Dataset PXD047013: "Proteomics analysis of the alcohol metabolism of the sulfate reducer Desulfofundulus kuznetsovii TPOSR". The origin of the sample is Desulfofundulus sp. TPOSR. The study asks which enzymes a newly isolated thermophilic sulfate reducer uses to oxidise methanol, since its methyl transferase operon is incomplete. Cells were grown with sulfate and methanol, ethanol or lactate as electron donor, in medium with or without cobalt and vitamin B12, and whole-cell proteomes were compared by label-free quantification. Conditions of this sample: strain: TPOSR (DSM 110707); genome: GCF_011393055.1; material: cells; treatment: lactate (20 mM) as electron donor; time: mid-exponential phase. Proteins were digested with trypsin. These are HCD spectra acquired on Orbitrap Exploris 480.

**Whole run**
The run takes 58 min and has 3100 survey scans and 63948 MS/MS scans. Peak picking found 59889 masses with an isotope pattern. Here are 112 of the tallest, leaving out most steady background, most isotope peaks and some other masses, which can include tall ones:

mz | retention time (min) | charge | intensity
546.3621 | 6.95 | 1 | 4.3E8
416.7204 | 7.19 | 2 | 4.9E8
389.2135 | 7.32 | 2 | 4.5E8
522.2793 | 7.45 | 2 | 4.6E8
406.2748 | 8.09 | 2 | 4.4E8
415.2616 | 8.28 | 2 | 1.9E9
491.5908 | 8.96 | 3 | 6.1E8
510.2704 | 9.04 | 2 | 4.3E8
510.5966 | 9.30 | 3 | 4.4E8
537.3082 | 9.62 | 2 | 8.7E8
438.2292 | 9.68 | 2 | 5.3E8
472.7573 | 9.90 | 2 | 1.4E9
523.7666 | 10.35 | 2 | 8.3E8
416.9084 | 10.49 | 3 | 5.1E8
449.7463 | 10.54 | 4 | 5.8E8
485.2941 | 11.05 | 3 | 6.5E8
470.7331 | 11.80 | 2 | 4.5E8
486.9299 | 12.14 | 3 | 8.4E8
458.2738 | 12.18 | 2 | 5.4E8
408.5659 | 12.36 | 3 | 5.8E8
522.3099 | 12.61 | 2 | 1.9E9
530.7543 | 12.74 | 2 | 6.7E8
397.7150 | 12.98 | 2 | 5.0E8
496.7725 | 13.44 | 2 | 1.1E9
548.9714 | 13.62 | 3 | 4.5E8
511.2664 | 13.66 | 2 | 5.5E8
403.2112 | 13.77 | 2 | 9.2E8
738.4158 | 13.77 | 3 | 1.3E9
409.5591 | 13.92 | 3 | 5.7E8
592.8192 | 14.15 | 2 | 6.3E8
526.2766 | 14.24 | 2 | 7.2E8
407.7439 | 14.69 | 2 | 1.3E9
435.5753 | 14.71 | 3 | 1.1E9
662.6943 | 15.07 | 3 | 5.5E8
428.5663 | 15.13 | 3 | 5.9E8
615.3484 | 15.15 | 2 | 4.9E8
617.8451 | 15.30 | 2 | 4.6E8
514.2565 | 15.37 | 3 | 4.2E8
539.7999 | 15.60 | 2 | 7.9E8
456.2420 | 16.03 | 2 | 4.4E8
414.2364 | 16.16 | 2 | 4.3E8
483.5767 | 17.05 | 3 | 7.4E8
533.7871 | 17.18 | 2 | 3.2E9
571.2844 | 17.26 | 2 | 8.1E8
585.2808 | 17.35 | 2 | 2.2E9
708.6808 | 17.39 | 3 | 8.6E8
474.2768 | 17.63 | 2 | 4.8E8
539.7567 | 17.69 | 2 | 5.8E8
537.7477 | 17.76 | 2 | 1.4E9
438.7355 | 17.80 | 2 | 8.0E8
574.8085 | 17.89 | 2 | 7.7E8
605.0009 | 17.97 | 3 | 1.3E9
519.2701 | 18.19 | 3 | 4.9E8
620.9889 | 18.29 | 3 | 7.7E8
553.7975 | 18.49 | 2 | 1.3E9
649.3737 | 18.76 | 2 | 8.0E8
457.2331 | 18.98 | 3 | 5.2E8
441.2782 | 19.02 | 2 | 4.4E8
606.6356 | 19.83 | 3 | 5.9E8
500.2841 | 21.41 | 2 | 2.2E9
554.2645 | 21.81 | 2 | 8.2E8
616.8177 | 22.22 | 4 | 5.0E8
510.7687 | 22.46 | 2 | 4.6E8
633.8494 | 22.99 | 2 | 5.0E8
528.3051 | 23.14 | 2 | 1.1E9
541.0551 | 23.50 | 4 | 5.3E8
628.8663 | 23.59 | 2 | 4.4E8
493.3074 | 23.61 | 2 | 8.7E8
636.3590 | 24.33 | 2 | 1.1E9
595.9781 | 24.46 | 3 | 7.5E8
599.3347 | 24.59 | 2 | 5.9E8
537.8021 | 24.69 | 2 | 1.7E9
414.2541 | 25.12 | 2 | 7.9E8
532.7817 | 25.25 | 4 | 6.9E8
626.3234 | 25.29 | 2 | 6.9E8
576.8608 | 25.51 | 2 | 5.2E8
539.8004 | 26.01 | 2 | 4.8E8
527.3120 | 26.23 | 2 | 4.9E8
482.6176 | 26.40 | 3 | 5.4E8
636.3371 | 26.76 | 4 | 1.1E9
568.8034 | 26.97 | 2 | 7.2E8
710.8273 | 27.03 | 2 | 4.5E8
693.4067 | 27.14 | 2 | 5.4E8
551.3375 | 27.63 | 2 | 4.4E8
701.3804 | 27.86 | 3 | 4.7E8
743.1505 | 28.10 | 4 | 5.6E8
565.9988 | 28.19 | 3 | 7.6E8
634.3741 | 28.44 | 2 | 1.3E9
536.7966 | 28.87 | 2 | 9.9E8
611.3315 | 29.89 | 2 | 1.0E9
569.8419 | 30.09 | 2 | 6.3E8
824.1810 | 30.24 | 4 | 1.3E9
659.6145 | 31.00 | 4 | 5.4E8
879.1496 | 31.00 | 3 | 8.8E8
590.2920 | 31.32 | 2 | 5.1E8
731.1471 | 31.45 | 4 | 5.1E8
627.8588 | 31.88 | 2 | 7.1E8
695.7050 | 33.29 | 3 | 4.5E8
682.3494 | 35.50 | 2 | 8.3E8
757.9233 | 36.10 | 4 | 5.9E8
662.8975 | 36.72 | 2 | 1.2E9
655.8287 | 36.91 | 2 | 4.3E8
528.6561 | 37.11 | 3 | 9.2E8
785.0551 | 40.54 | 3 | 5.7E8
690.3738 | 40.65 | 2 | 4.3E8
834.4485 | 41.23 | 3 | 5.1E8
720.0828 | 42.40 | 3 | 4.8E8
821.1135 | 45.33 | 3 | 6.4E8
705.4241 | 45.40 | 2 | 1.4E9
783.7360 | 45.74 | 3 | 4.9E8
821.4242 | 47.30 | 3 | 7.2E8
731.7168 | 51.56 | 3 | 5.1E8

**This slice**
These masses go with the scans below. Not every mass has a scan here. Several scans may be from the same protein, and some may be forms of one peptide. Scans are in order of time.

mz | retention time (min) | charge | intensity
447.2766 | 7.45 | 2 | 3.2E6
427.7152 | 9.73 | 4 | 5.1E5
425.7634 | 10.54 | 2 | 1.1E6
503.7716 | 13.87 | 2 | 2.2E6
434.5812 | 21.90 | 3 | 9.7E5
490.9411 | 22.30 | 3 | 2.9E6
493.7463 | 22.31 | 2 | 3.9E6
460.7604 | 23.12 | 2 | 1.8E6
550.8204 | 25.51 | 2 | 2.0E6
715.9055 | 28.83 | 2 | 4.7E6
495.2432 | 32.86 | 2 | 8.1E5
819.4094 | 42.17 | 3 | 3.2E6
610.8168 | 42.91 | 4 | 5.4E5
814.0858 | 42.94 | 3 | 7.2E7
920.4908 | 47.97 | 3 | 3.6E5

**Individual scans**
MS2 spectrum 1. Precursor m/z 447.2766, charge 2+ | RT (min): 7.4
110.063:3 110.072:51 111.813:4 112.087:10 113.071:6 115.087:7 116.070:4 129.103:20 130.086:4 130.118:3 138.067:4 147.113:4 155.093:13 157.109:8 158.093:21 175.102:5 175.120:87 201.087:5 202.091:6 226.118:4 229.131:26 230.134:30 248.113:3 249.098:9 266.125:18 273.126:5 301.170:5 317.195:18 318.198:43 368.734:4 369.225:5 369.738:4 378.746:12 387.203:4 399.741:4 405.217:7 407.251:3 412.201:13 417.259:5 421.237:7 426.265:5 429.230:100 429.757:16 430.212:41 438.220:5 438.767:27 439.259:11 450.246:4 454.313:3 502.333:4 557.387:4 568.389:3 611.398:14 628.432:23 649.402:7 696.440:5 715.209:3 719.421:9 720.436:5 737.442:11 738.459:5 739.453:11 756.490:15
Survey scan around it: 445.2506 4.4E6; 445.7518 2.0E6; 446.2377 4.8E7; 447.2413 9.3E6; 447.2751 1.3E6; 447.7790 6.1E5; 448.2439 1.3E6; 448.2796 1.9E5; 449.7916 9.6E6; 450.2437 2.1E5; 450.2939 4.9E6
Peak labels: 175.120 y1 +R | 557.387 y4 +ILR | 628.432 y5 +A | 756.490 y6 +Q | 378.746 y6^2+ | 266.125 b2 +HQ | 450.246 b4 +AI | 719.421 b6 +LR | 157.109 y1-H2O | 158.093 y1-NH3 | 611.398 y5-NH3 | 739.453 y6-NH3 | 248.113 b2-H2O | 249.098 b2-NH3 | 438.767 precursor-NH3^2+ | 454.313 internal AILR | 110.072 immonium H | 112.087 immonium R-NH3
First choice: HQAILRR (prob. 95%)
Protein: Endonuclease, Uma2 family (Restriction endonuclease fold) (SAMN02745219_01716, A0A1M6GFH3, Desulfofundulus thermosubterraneus)

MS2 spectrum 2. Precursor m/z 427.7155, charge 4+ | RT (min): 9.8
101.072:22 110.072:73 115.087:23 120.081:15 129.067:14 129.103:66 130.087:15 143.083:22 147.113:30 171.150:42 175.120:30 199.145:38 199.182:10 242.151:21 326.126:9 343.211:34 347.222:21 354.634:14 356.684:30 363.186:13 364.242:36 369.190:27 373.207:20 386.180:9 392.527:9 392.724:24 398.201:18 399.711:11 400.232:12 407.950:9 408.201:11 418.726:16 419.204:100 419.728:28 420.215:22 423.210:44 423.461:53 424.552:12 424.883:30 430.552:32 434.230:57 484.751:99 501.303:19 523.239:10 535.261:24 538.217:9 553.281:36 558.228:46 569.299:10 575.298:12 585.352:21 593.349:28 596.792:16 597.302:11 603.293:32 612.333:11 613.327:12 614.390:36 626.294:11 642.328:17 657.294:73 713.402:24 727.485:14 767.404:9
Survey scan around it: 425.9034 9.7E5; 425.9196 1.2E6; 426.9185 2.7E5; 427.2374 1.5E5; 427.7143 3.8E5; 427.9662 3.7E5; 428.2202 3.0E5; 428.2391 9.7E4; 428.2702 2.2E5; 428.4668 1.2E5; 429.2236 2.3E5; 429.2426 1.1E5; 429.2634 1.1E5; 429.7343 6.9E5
Peak labels: 175.120 y1 +R | 343.211 y3 +AP | 642.328 y6 +PSD | 434.230 y8^2+ +S(-18.01)R | 484.751 y9^2+ +T | 553.281 y10^2+ +H | 369.190 y10^3+ | 596.792 y11^2+ +S | 398.201 y11^3+ | 430.552 y12^3+ +P | 419.204 b3 +FRD | 603.293 b5 +PS | 575.298 a5 | 423.210 precursor-H2O^4+ | 423.461 precursor-NH3^4+ | 110.072 immonium H | 120.081 immonium F
First choice: FRDPSHTS(-18.01)RPSDAPR (prob. 70%) / FRDPSHT(-18.01)SRPSDAPR (prob. 10%)
These differ only in where the modification sits.
Protein: Carbon monoxide dehydrogenase (cooS, A0A6N7ILX0, Desulfofundulus thermobenzoicus), if the peptide is right

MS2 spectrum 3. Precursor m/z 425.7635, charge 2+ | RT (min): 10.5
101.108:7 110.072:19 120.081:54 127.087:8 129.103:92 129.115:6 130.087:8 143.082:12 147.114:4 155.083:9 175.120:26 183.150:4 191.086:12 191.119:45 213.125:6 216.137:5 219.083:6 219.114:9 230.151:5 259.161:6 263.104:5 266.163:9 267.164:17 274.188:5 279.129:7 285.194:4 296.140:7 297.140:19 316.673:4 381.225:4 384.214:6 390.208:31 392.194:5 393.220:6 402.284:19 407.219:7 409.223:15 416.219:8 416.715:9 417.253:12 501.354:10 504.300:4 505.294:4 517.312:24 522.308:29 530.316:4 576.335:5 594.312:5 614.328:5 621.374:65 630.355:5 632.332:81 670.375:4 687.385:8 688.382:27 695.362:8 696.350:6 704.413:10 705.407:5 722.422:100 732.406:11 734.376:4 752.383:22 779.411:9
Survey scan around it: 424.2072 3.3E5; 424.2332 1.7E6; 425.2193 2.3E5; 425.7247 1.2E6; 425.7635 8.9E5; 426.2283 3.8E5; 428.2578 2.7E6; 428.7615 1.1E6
Peak labels: 175.120 y1 +R | 409.223 y3 +YA | 522.308 y4 +L | 621.374 y5 +V | 722.422 y6 +T | 230.151 b2 +KT | 392.194 y3-NH3 | 504.300 y4-H2O | 704.413 y6-H2O | 705.407 y6-NH3 | 213.125 b2-NH3 | 101.108 a1 | 417.253 precursor-NH3^2+ | 129.115 immonium R
First choice: KTVLYAR (prob. 90%)
Protein: Predicted site-specific integrase-resolvase (SAMN02745219_02092, A0A1M6LS02, Desulfofundulus thermosubterraneus)

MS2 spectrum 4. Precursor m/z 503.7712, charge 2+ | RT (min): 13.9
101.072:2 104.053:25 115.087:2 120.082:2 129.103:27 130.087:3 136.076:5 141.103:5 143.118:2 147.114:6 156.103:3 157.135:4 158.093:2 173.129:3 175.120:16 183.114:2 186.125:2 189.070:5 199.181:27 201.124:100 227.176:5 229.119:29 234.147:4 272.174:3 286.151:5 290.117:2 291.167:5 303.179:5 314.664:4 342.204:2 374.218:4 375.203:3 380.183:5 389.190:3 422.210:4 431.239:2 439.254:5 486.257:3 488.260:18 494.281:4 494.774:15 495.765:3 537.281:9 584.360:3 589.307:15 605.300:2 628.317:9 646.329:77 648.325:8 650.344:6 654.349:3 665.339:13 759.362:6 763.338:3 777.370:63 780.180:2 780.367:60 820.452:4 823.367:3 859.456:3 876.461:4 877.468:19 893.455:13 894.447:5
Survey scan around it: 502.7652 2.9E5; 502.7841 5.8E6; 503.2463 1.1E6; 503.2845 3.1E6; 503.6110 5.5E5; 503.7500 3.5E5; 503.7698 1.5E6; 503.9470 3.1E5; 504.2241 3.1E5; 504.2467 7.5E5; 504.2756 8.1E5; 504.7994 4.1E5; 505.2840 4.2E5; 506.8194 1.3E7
Peak labels: 175.120 y1 +R | 303.179 y2 +Q | 374.218 y3 +A | 537.281 y4 +Y | 665.339 y5 +Q | 780.367 y6 +D | 893.455 y7 +I | 227.176 b2 +II | 342.204 b3 +D | 158.093 y1-NH3 | 286.151 y2-NH3 | 763.338 y6-NH3 | 199.181 a2 | 494.774 precursor-H2O^2+ | 101.072 immonium Q | 136.076 immonium Y
First choice: IIDQYAQR (prob. 99%)
Protein: Endonuclease, Uma2 family (Restriction endonuclease fold) (SAMN02745219_02779, A0A1M6K3C7, Desulfofundulus thermosubterraneus)
Further peaks fit a co-eluting peptide: DIMGTGQGAR/2 at m/z 503.25, with 229.119 b2 | 431.239 y4 | 488.260 y5 | 589.307 y6 | 646.329 y7 | 777.370 y8

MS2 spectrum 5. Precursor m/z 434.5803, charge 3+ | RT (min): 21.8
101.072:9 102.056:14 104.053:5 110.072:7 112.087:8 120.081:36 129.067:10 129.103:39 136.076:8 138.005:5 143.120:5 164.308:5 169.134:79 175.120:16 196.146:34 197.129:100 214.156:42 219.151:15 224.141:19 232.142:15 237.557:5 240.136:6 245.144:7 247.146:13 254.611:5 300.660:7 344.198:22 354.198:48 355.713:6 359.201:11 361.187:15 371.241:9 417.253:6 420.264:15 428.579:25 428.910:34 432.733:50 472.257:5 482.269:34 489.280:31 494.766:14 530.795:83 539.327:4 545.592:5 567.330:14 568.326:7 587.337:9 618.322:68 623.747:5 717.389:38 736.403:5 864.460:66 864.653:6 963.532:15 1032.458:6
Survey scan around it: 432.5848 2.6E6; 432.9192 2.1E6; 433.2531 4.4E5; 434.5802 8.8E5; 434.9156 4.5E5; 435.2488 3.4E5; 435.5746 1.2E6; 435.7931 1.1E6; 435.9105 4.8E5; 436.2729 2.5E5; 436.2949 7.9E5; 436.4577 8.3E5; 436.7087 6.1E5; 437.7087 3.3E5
Peak labels: 618.322 y5 | 717.389 y6 +V | 359.201 y6^2+ | 864.460 y7 +F | 432.733 y7^2+ | 963.532 y8 +V | 482.269 y8^2+ | 530.795 y9^2+ +P | 354.198 y9^3+ | 587.337 y10^2+ +L | 129.103 y1-H2O | 300.660 y5-H2O^2+ | 224.141 b2-H2O | 420.264 b4-H2O | 567.330 b5-H2O | 101.072 a1 | 214.156 a2 | 428.579 precursor-H2O^3+ | 428.910 precursor-NH3^3+ | 169.134 internal PV-CO | 197.129 internal PV | 219.151 internal VF-CO | 247.146 internal VF | 344.198 internal PVF | 417.253 internal VFVA | 112.087 immonium R-NH3 | 120.081 immonium F
First choice: QLPVFVARD(+14.02)DK (prob. 35%) / QLPVFVARDD(+14.02)K (prob. 35%) / QLPVFVAR(+14.02)DDK (prob. 15%)
These differ only in where the modification sits.
Protein: DNA methylase (GFC01_08440, A0A6N7IS57, Desulfofundulus thermobenzoicus)

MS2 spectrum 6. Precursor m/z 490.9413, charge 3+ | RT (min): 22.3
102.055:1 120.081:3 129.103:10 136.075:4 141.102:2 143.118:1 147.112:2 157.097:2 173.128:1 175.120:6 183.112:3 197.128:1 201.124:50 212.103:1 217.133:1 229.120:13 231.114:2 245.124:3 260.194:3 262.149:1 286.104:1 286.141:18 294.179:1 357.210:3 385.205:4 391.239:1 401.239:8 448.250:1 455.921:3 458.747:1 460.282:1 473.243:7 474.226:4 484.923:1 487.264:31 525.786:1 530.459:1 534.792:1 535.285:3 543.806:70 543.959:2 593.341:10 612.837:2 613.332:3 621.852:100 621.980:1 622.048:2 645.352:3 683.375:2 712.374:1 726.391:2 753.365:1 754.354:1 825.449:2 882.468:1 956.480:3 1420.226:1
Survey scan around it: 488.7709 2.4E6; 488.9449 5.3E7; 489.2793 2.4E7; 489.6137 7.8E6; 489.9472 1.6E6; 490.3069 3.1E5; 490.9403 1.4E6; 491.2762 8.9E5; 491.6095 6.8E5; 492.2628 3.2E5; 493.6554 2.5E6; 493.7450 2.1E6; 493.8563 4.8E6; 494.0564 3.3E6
Peak labels: 175.120 y1 +R | 262.149 y2 +S | 460.282 y4 +VV | 401.239 y7^2+ +RGQ | 458.747 y8^2+ +D | 487.264 y9^2+ +G | 543.806 y10^2+ +L | 593.341 y11^2+ +V | 621.852 y12^2+ +G | 229.120 b2 +DL | 286.141 b3 +G | 385.205 b4 +V | 245.124 y2-NH3 | 612.837 y12-H2O^2+ | 613.332 y12-NH3^2+ | 201.124 a2 | 129.103 internal GV-CO | 157.097 internal GV
First choice: DLGVLGDRGQVVSR (prob. 99%)
Protein: Cytoskeleton protein RodZ-like C-terminal domain-containing protein (SAMN02745219_00339, A0A1M6B7U5, Desulfofundulus thermosubterraneus)

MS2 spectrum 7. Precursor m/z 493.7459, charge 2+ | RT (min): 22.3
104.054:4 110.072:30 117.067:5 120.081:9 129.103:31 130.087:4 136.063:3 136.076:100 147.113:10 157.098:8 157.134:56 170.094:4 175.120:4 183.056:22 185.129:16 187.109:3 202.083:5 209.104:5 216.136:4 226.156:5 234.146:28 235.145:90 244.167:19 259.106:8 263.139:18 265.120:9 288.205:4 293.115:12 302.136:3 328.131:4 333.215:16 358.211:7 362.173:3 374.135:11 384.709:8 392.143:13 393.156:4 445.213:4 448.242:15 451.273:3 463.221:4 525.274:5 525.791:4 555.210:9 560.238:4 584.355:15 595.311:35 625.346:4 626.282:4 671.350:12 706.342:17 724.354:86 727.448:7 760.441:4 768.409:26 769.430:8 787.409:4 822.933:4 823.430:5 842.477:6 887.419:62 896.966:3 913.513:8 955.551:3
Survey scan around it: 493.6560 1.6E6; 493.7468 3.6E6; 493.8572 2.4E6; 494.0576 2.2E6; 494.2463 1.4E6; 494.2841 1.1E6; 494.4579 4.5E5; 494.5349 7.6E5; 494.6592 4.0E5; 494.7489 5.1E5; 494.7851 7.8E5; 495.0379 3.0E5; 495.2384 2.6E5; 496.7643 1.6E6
Peak labels: 147.113 y1 +K | 234.146 y2 +S | 333.215 y3 +V | 448.242 y4 +D | 595.311 y5 +F | 724.354 y6 +E | 887.419 y7 +Y | 263.139 b2 +VY | 129.103 y1-H2O | 130.087 y1-NH3 | 216.136 y2-H2O | 706.342 y6-H2O | 235.145 a2 | 187.109 internal VS | 265.120 internal YE-CO | 293.115 internal YE | 302.136 internal DVS | 362.173 internal FDV | 555.210 internal YEFD | 120.081 immonium F | 136.076 immonium Y
First choice: VYEFDVSK (prob. 99%)
Protein: 3-isopropylmalate dehydratase large subunit (leuC, A0A1M6E590, Desulfofundulus thermosubterraneus)
Further peaks fit a co-eluting peptide: AIVGSNMFAHESGIHADGALKNPK/5 at m/z 493.66, with 185.129 b2 | 244.167 y2 | 358.211 y3 | 727.448 y7 | 842.477 y8 | 913.513 y9

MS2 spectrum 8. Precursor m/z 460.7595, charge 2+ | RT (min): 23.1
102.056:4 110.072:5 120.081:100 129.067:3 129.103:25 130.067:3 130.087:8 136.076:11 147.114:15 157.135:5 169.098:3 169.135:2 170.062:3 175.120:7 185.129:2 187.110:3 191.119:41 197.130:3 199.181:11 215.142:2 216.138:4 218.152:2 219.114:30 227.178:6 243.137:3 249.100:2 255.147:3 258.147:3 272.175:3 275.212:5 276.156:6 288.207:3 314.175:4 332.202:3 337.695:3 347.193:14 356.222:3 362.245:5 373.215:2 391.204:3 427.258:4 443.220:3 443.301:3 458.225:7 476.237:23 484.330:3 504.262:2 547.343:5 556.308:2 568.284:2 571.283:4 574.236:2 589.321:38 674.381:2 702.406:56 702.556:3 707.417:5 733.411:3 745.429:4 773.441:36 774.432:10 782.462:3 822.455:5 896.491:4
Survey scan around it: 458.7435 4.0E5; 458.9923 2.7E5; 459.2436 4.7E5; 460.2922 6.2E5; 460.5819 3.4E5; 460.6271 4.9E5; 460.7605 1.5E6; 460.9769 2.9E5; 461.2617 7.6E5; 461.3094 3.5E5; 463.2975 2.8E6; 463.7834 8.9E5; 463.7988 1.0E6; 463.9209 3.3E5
Peak labels: 147.114 y1 +K | 276.156 y2 +E | 347.193 y3 +A | 476.237 y4 +E | 589.321 y5 +I | 702.406 y6 +I | 773.441 y7 +A | 219.114 b2 +FA | 129.103 y1-H2O | 130.087 y1-NH3 | 258.147 y2-H2O | 458.225 y4-H2O | 191.119 a2 | 157.135 internal AI-CO | 185.129 internal AI | 199.181 internal II-CO | 215.142 internal IE-CO | 227.178 internal II | 243.137 internal IE | 314.175 internal IEA | 356.222 internal IIE | 427.258 internal AIIE | 102.056 immonium E | 120.081 immonium F
First choice: FAIIEAEK (prob. 99%)
Protein: Endonuclease, Uma2 family (Restriction endonuclease fold) (SAMN02745219_01716, A0A1M6GFH3, Desulfofundulus thermosubterraneus)

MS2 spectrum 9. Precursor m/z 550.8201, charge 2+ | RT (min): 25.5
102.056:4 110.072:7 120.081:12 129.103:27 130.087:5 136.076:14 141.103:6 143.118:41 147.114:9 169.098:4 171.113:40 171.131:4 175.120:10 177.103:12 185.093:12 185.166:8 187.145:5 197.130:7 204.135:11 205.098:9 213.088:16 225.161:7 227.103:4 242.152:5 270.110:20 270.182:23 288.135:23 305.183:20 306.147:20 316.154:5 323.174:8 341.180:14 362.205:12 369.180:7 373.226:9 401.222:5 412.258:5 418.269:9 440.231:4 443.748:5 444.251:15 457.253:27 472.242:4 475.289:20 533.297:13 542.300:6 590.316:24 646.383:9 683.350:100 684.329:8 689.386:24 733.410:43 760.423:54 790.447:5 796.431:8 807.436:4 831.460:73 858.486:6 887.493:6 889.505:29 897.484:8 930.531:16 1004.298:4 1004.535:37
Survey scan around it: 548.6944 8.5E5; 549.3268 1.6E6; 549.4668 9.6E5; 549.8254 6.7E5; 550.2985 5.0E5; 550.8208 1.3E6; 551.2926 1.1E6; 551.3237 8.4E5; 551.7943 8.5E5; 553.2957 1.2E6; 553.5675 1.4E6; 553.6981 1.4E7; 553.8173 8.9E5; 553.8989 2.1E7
Peak labels: 147.114 y1 +K | 305.183 y3 +GT | 362.205 y4 +G | 475.289 y5 +L | 590.316 y6 +D | 689.386 y7 +V | 760.423 y8 +A | 831.460 y9 +A | 930.531 y10 +V | 171.113 b2 +GL | 270.182 b3 +V | 412.258 b5 +AA | 129.103 y1-H2O | 130.087 y1-NH3 | 457.253 y10-NH3^2+ | 143.118 a2 | 242.152 internal VAA
First choice: GLVAAVDLGGTK (prob. 99%)
Protein: Glucokinase (SAMN02745219_00582, A0A1M6C3P7, Desulfofundulus thermosubterraneus)

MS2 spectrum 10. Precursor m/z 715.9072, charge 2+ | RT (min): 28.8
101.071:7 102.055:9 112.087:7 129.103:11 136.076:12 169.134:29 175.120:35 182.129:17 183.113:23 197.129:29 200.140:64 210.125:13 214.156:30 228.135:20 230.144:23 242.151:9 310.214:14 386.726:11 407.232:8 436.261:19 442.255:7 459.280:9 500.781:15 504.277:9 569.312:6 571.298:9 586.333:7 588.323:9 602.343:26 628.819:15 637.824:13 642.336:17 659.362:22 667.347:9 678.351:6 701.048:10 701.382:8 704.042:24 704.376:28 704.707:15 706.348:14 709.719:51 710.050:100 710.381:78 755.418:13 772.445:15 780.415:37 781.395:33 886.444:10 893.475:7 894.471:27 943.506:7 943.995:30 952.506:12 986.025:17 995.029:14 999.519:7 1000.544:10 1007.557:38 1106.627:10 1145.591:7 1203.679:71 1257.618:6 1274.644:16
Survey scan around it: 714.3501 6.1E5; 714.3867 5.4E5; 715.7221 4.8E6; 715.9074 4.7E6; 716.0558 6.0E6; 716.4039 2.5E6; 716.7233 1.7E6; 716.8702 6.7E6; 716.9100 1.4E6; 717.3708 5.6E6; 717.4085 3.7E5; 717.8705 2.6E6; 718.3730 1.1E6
Peak labels: 504.277 y5 | 667.347 y6 +Y | 781.395 y7 +N | 894.471 y8 +I | 1007.557 y9 +L | 1106.627 y10 +V | 1203.679 y11 +P | 602.343 y11^2+ | 228.135 b2 +QV | 129.103 y1-H2O | 210.125 b2-H2O | 407.232 b4-NH3 | 101.071 a1 | 200.140 a2 | 310.214 internal PVL | 136.076 immonium Y
First choice: QVPVLINYSVGNK (prob. 99%)
Protein: DNA methylase (GFC01_08440, A0A6N7IS57, Desulfofundulus thermobenzoicus)

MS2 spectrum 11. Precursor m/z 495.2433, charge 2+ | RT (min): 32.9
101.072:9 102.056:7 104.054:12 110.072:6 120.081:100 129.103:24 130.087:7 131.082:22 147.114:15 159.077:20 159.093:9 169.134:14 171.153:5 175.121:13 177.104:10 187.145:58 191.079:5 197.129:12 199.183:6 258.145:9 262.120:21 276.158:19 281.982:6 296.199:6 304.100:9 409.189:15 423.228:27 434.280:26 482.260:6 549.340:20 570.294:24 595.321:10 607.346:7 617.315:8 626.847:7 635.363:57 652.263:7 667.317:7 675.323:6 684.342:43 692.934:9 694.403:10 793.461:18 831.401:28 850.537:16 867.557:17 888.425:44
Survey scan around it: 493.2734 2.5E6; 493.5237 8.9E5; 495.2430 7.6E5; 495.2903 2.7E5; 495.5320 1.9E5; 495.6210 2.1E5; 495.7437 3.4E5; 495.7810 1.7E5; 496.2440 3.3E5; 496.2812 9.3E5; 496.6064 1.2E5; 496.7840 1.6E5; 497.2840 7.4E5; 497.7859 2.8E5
Peak labels: 147.114 y1 +K | 276.158 y2 +E | 423.228 y3 +F | 570.294 y4 +F | 684.342 y5 +N | 831.401 y6 +F | 888.425 y7 +G | 159.077 b2 +TG | 129.103 y1-H2O | 130.087 y1-NH3 | 258.145 y2-H2O | 667.317 y5-NH3 | 131.082 a2 | 262.120 internal FN | 409.189 internal FNF | 102.056 immonium E | 120.081 immonium F
First choice: TGFNFFEK (prob. 99%)
Protein: Predicted site-specific integrase-resolvase (SAMN02745219_02092, A0A1M6LS02, Desulfofundulus thermosubterraneus)

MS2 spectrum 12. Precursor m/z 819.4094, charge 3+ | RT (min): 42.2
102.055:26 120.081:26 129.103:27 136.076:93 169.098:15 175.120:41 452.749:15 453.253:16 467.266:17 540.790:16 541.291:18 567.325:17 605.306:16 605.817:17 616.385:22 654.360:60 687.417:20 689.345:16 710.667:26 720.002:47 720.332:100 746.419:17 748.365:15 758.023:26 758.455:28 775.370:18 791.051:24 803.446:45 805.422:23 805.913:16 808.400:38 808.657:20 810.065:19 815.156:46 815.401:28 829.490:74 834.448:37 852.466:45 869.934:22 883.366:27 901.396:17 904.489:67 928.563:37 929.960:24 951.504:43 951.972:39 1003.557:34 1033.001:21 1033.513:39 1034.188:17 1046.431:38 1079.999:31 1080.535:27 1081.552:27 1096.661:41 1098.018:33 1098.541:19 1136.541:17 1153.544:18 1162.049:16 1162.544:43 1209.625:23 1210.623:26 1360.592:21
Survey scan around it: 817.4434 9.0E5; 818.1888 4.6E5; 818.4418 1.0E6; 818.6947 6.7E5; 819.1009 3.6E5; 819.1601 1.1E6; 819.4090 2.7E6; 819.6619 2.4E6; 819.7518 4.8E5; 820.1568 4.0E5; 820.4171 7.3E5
Peak labels: 175.120 y1 +R | 616.385 y6 | 687.417 y7 +A | 758.455 y8 +A | 829.490 y9 +A | 928.563 y10 +V | 1096.661 y12 +PA | 883.366 b8 | 1046.431 b9 +Y | 1360.592 b12 +LSN | 102.055 immonium E | 136.076 immonium Y
First choice: M(+15.99)GHPESEVYLSNPAVAAASAILGR (prob. 90%)
Protein: 3-isopropylmalate dehydratase large subunit (leuC, A0A1M6E590, Desulfofundulus thermosubterraneus)

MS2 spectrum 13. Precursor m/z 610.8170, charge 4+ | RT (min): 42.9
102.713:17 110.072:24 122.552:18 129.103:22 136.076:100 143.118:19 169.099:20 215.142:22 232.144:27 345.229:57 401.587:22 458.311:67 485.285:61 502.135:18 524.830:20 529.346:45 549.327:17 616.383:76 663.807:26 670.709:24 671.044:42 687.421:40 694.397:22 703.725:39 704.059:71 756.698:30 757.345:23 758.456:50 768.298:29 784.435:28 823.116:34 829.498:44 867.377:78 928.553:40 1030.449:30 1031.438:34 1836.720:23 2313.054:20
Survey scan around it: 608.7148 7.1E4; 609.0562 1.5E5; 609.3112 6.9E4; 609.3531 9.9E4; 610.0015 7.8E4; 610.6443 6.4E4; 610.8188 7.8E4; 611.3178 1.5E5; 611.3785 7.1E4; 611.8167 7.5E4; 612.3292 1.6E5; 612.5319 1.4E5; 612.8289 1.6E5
Relative to scan 12, the neutral mass is about 15.97 Da lighter. The peaks in common include that scan's y6, y7, y8, y9 and y10. Moved by the same mass: that scan's b9 to 1030.449.
Peak labels: 232.144 y2 +GR | 345.229 y3 +L | 458.311 y4 +I | 529.346 y5 +A | 616.383 y6 +S | 687.421 y7 +A | 758.456 y8 +A | 829.498 y9 +A | 928.553 y10 +V | 768.298 b7 | 867.377 b8 +V | 1030.449 b9 +Y | 663.807 b12-H2O^2+ | 169.099 internal PA | 110.072 immonium H | 136.076 immonium Y
First choice: MGHPESEVYLSNPAVAAASAILGR (prob. 99%)
Protein: 3-isopropylmalate dehydratase large subunit (leuC, A0A1M6E590, Desulfofundulus thermosubterraneus)

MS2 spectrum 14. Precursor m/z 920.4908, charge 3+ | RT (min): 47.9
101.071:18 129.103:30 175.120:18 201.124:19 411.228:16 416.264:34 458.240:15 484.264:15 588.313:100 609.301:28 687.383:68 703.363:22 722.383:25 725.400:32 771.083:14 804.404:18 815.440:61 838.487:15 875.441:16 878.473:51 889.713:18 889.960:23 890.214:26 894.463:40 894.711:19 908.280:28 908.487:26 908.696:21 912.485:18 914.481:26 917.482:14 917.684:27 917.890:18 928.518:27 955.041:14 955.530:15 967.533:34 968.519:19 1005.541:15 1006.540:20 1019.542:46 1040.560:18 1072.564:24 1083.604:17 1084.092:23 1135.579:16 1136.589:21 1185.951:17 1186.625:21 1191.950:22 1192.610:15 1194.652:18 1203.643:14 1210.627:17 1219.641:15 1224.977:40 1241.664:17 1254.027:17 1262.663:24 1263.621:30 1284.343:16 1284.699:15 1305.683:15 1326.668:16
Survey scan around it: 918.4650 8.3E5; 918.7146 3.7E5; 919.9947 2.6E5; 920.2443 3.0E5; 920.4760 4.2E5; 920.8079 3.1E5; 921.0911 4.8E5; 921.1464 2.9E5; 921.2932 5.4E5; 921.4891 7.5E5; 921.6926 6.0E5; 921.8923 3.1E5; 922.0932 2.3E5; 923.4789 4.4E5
Peak labels: 175.120 y1 +R | 609.301 y5 | 722.383 y6 +I | 1006.540 y9 +NGI | 1135.579 y10 +E | 458.240 b4 | 725.400 b7 +PAV | 838.487 b8 +L | 967.533 b9 +E | 484.264 b9^2+ | 1326.668 b12 +MLD | 1019.542 b19^2+ | 411.228 b8-NH3^2+ | 914.481 precursor-H2O^3+ | 1136.589 y10 isotope
First choice: RSVDPAVLEMLDVAKENGIITAFDR (prob. 90%)
Protein: Carbon monoxide dehydrogenase (cooS, A0A6N7ILX0, Desulfofundulus thermobenzoicus)

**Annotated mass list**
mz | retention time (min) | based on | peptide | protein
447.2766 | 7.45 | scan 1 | HQAILRR | Endonuclease, Uma2 family (Restriction endonuclease fold) (A0A1M6GFH3)
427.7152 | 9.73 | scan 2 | FRDPSHTS(-18.01)RPSDAPR (uncertain) | cooS, if the peptide is right
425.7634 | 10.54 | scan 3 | KTVLYAR | Predicted site-specific integrase-resolvase (A0A1M6LS02)
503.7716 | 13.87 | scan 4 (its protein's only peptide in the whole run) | IIDQYAQR | Endonuclease, Uma2 family (Restriction endonuclease fold) (A0A1M6K3C7) (rests on one peptide)
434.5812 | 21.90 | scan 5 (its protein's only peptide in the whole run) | QLPVFVARD(+14.02)DK (site uncertain) | DNA methylase (A0A6N7IS57) (rests on one peptide)
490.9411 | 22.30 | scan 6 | DLGVLGDRGQVVSR | Cytoskeleton protein RodZ-like C-terminal domain-containing protein (A0A1M6B7U5)
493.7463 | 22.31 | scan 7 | VYEFDVSK | leuC
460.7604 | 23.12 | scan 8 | FAIIEAEK | Endonuclease, Uma2 family (Restriction endonuclease fold) (A0A1M6GFH3)
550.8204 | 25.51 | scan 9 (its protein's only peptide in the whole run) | GLVAAVDLGGTK | Glucokinase (A0A1M6C3P7) (rests on one peptide)
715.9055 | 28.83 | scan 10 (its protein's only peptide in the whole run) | QVPVLINYSVGNK | DNA methylase (A0A6N7IS57) (rests on one peptide)
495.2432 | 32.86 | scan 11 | TGFNFFEK | Predicted site-specific integrase-resolvase (A0A1M6LS02)
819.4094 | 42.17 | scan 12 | M(+15.99)GHPESEVYLSNPAVAAASAILGR | leuC
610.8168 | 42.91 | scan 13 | MGHPESEVYLSNPAVAAASAILGR | leuC
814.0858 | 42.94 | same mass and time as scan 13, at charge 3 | MGHPESEVYLSNPAVAAASAILGR | leuC
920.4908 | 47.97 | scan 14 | RSVDPAVLEMLDVAKENGIITAFDR | cooS

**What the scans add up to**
- Scans 1 and 8: 2 peptides of Endonuclease, Uma2 family (Restriction endonuclease fold) (SAMN02745219_01716, A0A1M6GFH3, Desulfofundulus thermosubterraneus). These scans cover residues 47-53 and 97-104 of its 192 residues.
- Scans 3 and 11: 2 peptides of Predicted site-specific integrase-resolvase (SAMN02745219_02092, A0A1M6LS02, Desulfofundulus thermosubterraneus). These scans cover residues 58-64 and 137-144 of its 165 residues.
- Scans 5 and 10: 2 peptides of DNA methylase (GFC01_08440, A0A6N7IS57, Desulfofundulus thermobenzoicus). These scans cover residues 471-483 and 802-812 of its 1088 residues.
- Scans 7, 12 and 13: 2 peptides of 3-isopropylmalate dehydratase large subunit (leuC, A0A1M6E590, Desulfofundulus thermosubterraneus). These scans cover residues 260-267 and 389-412 of its 420 residues.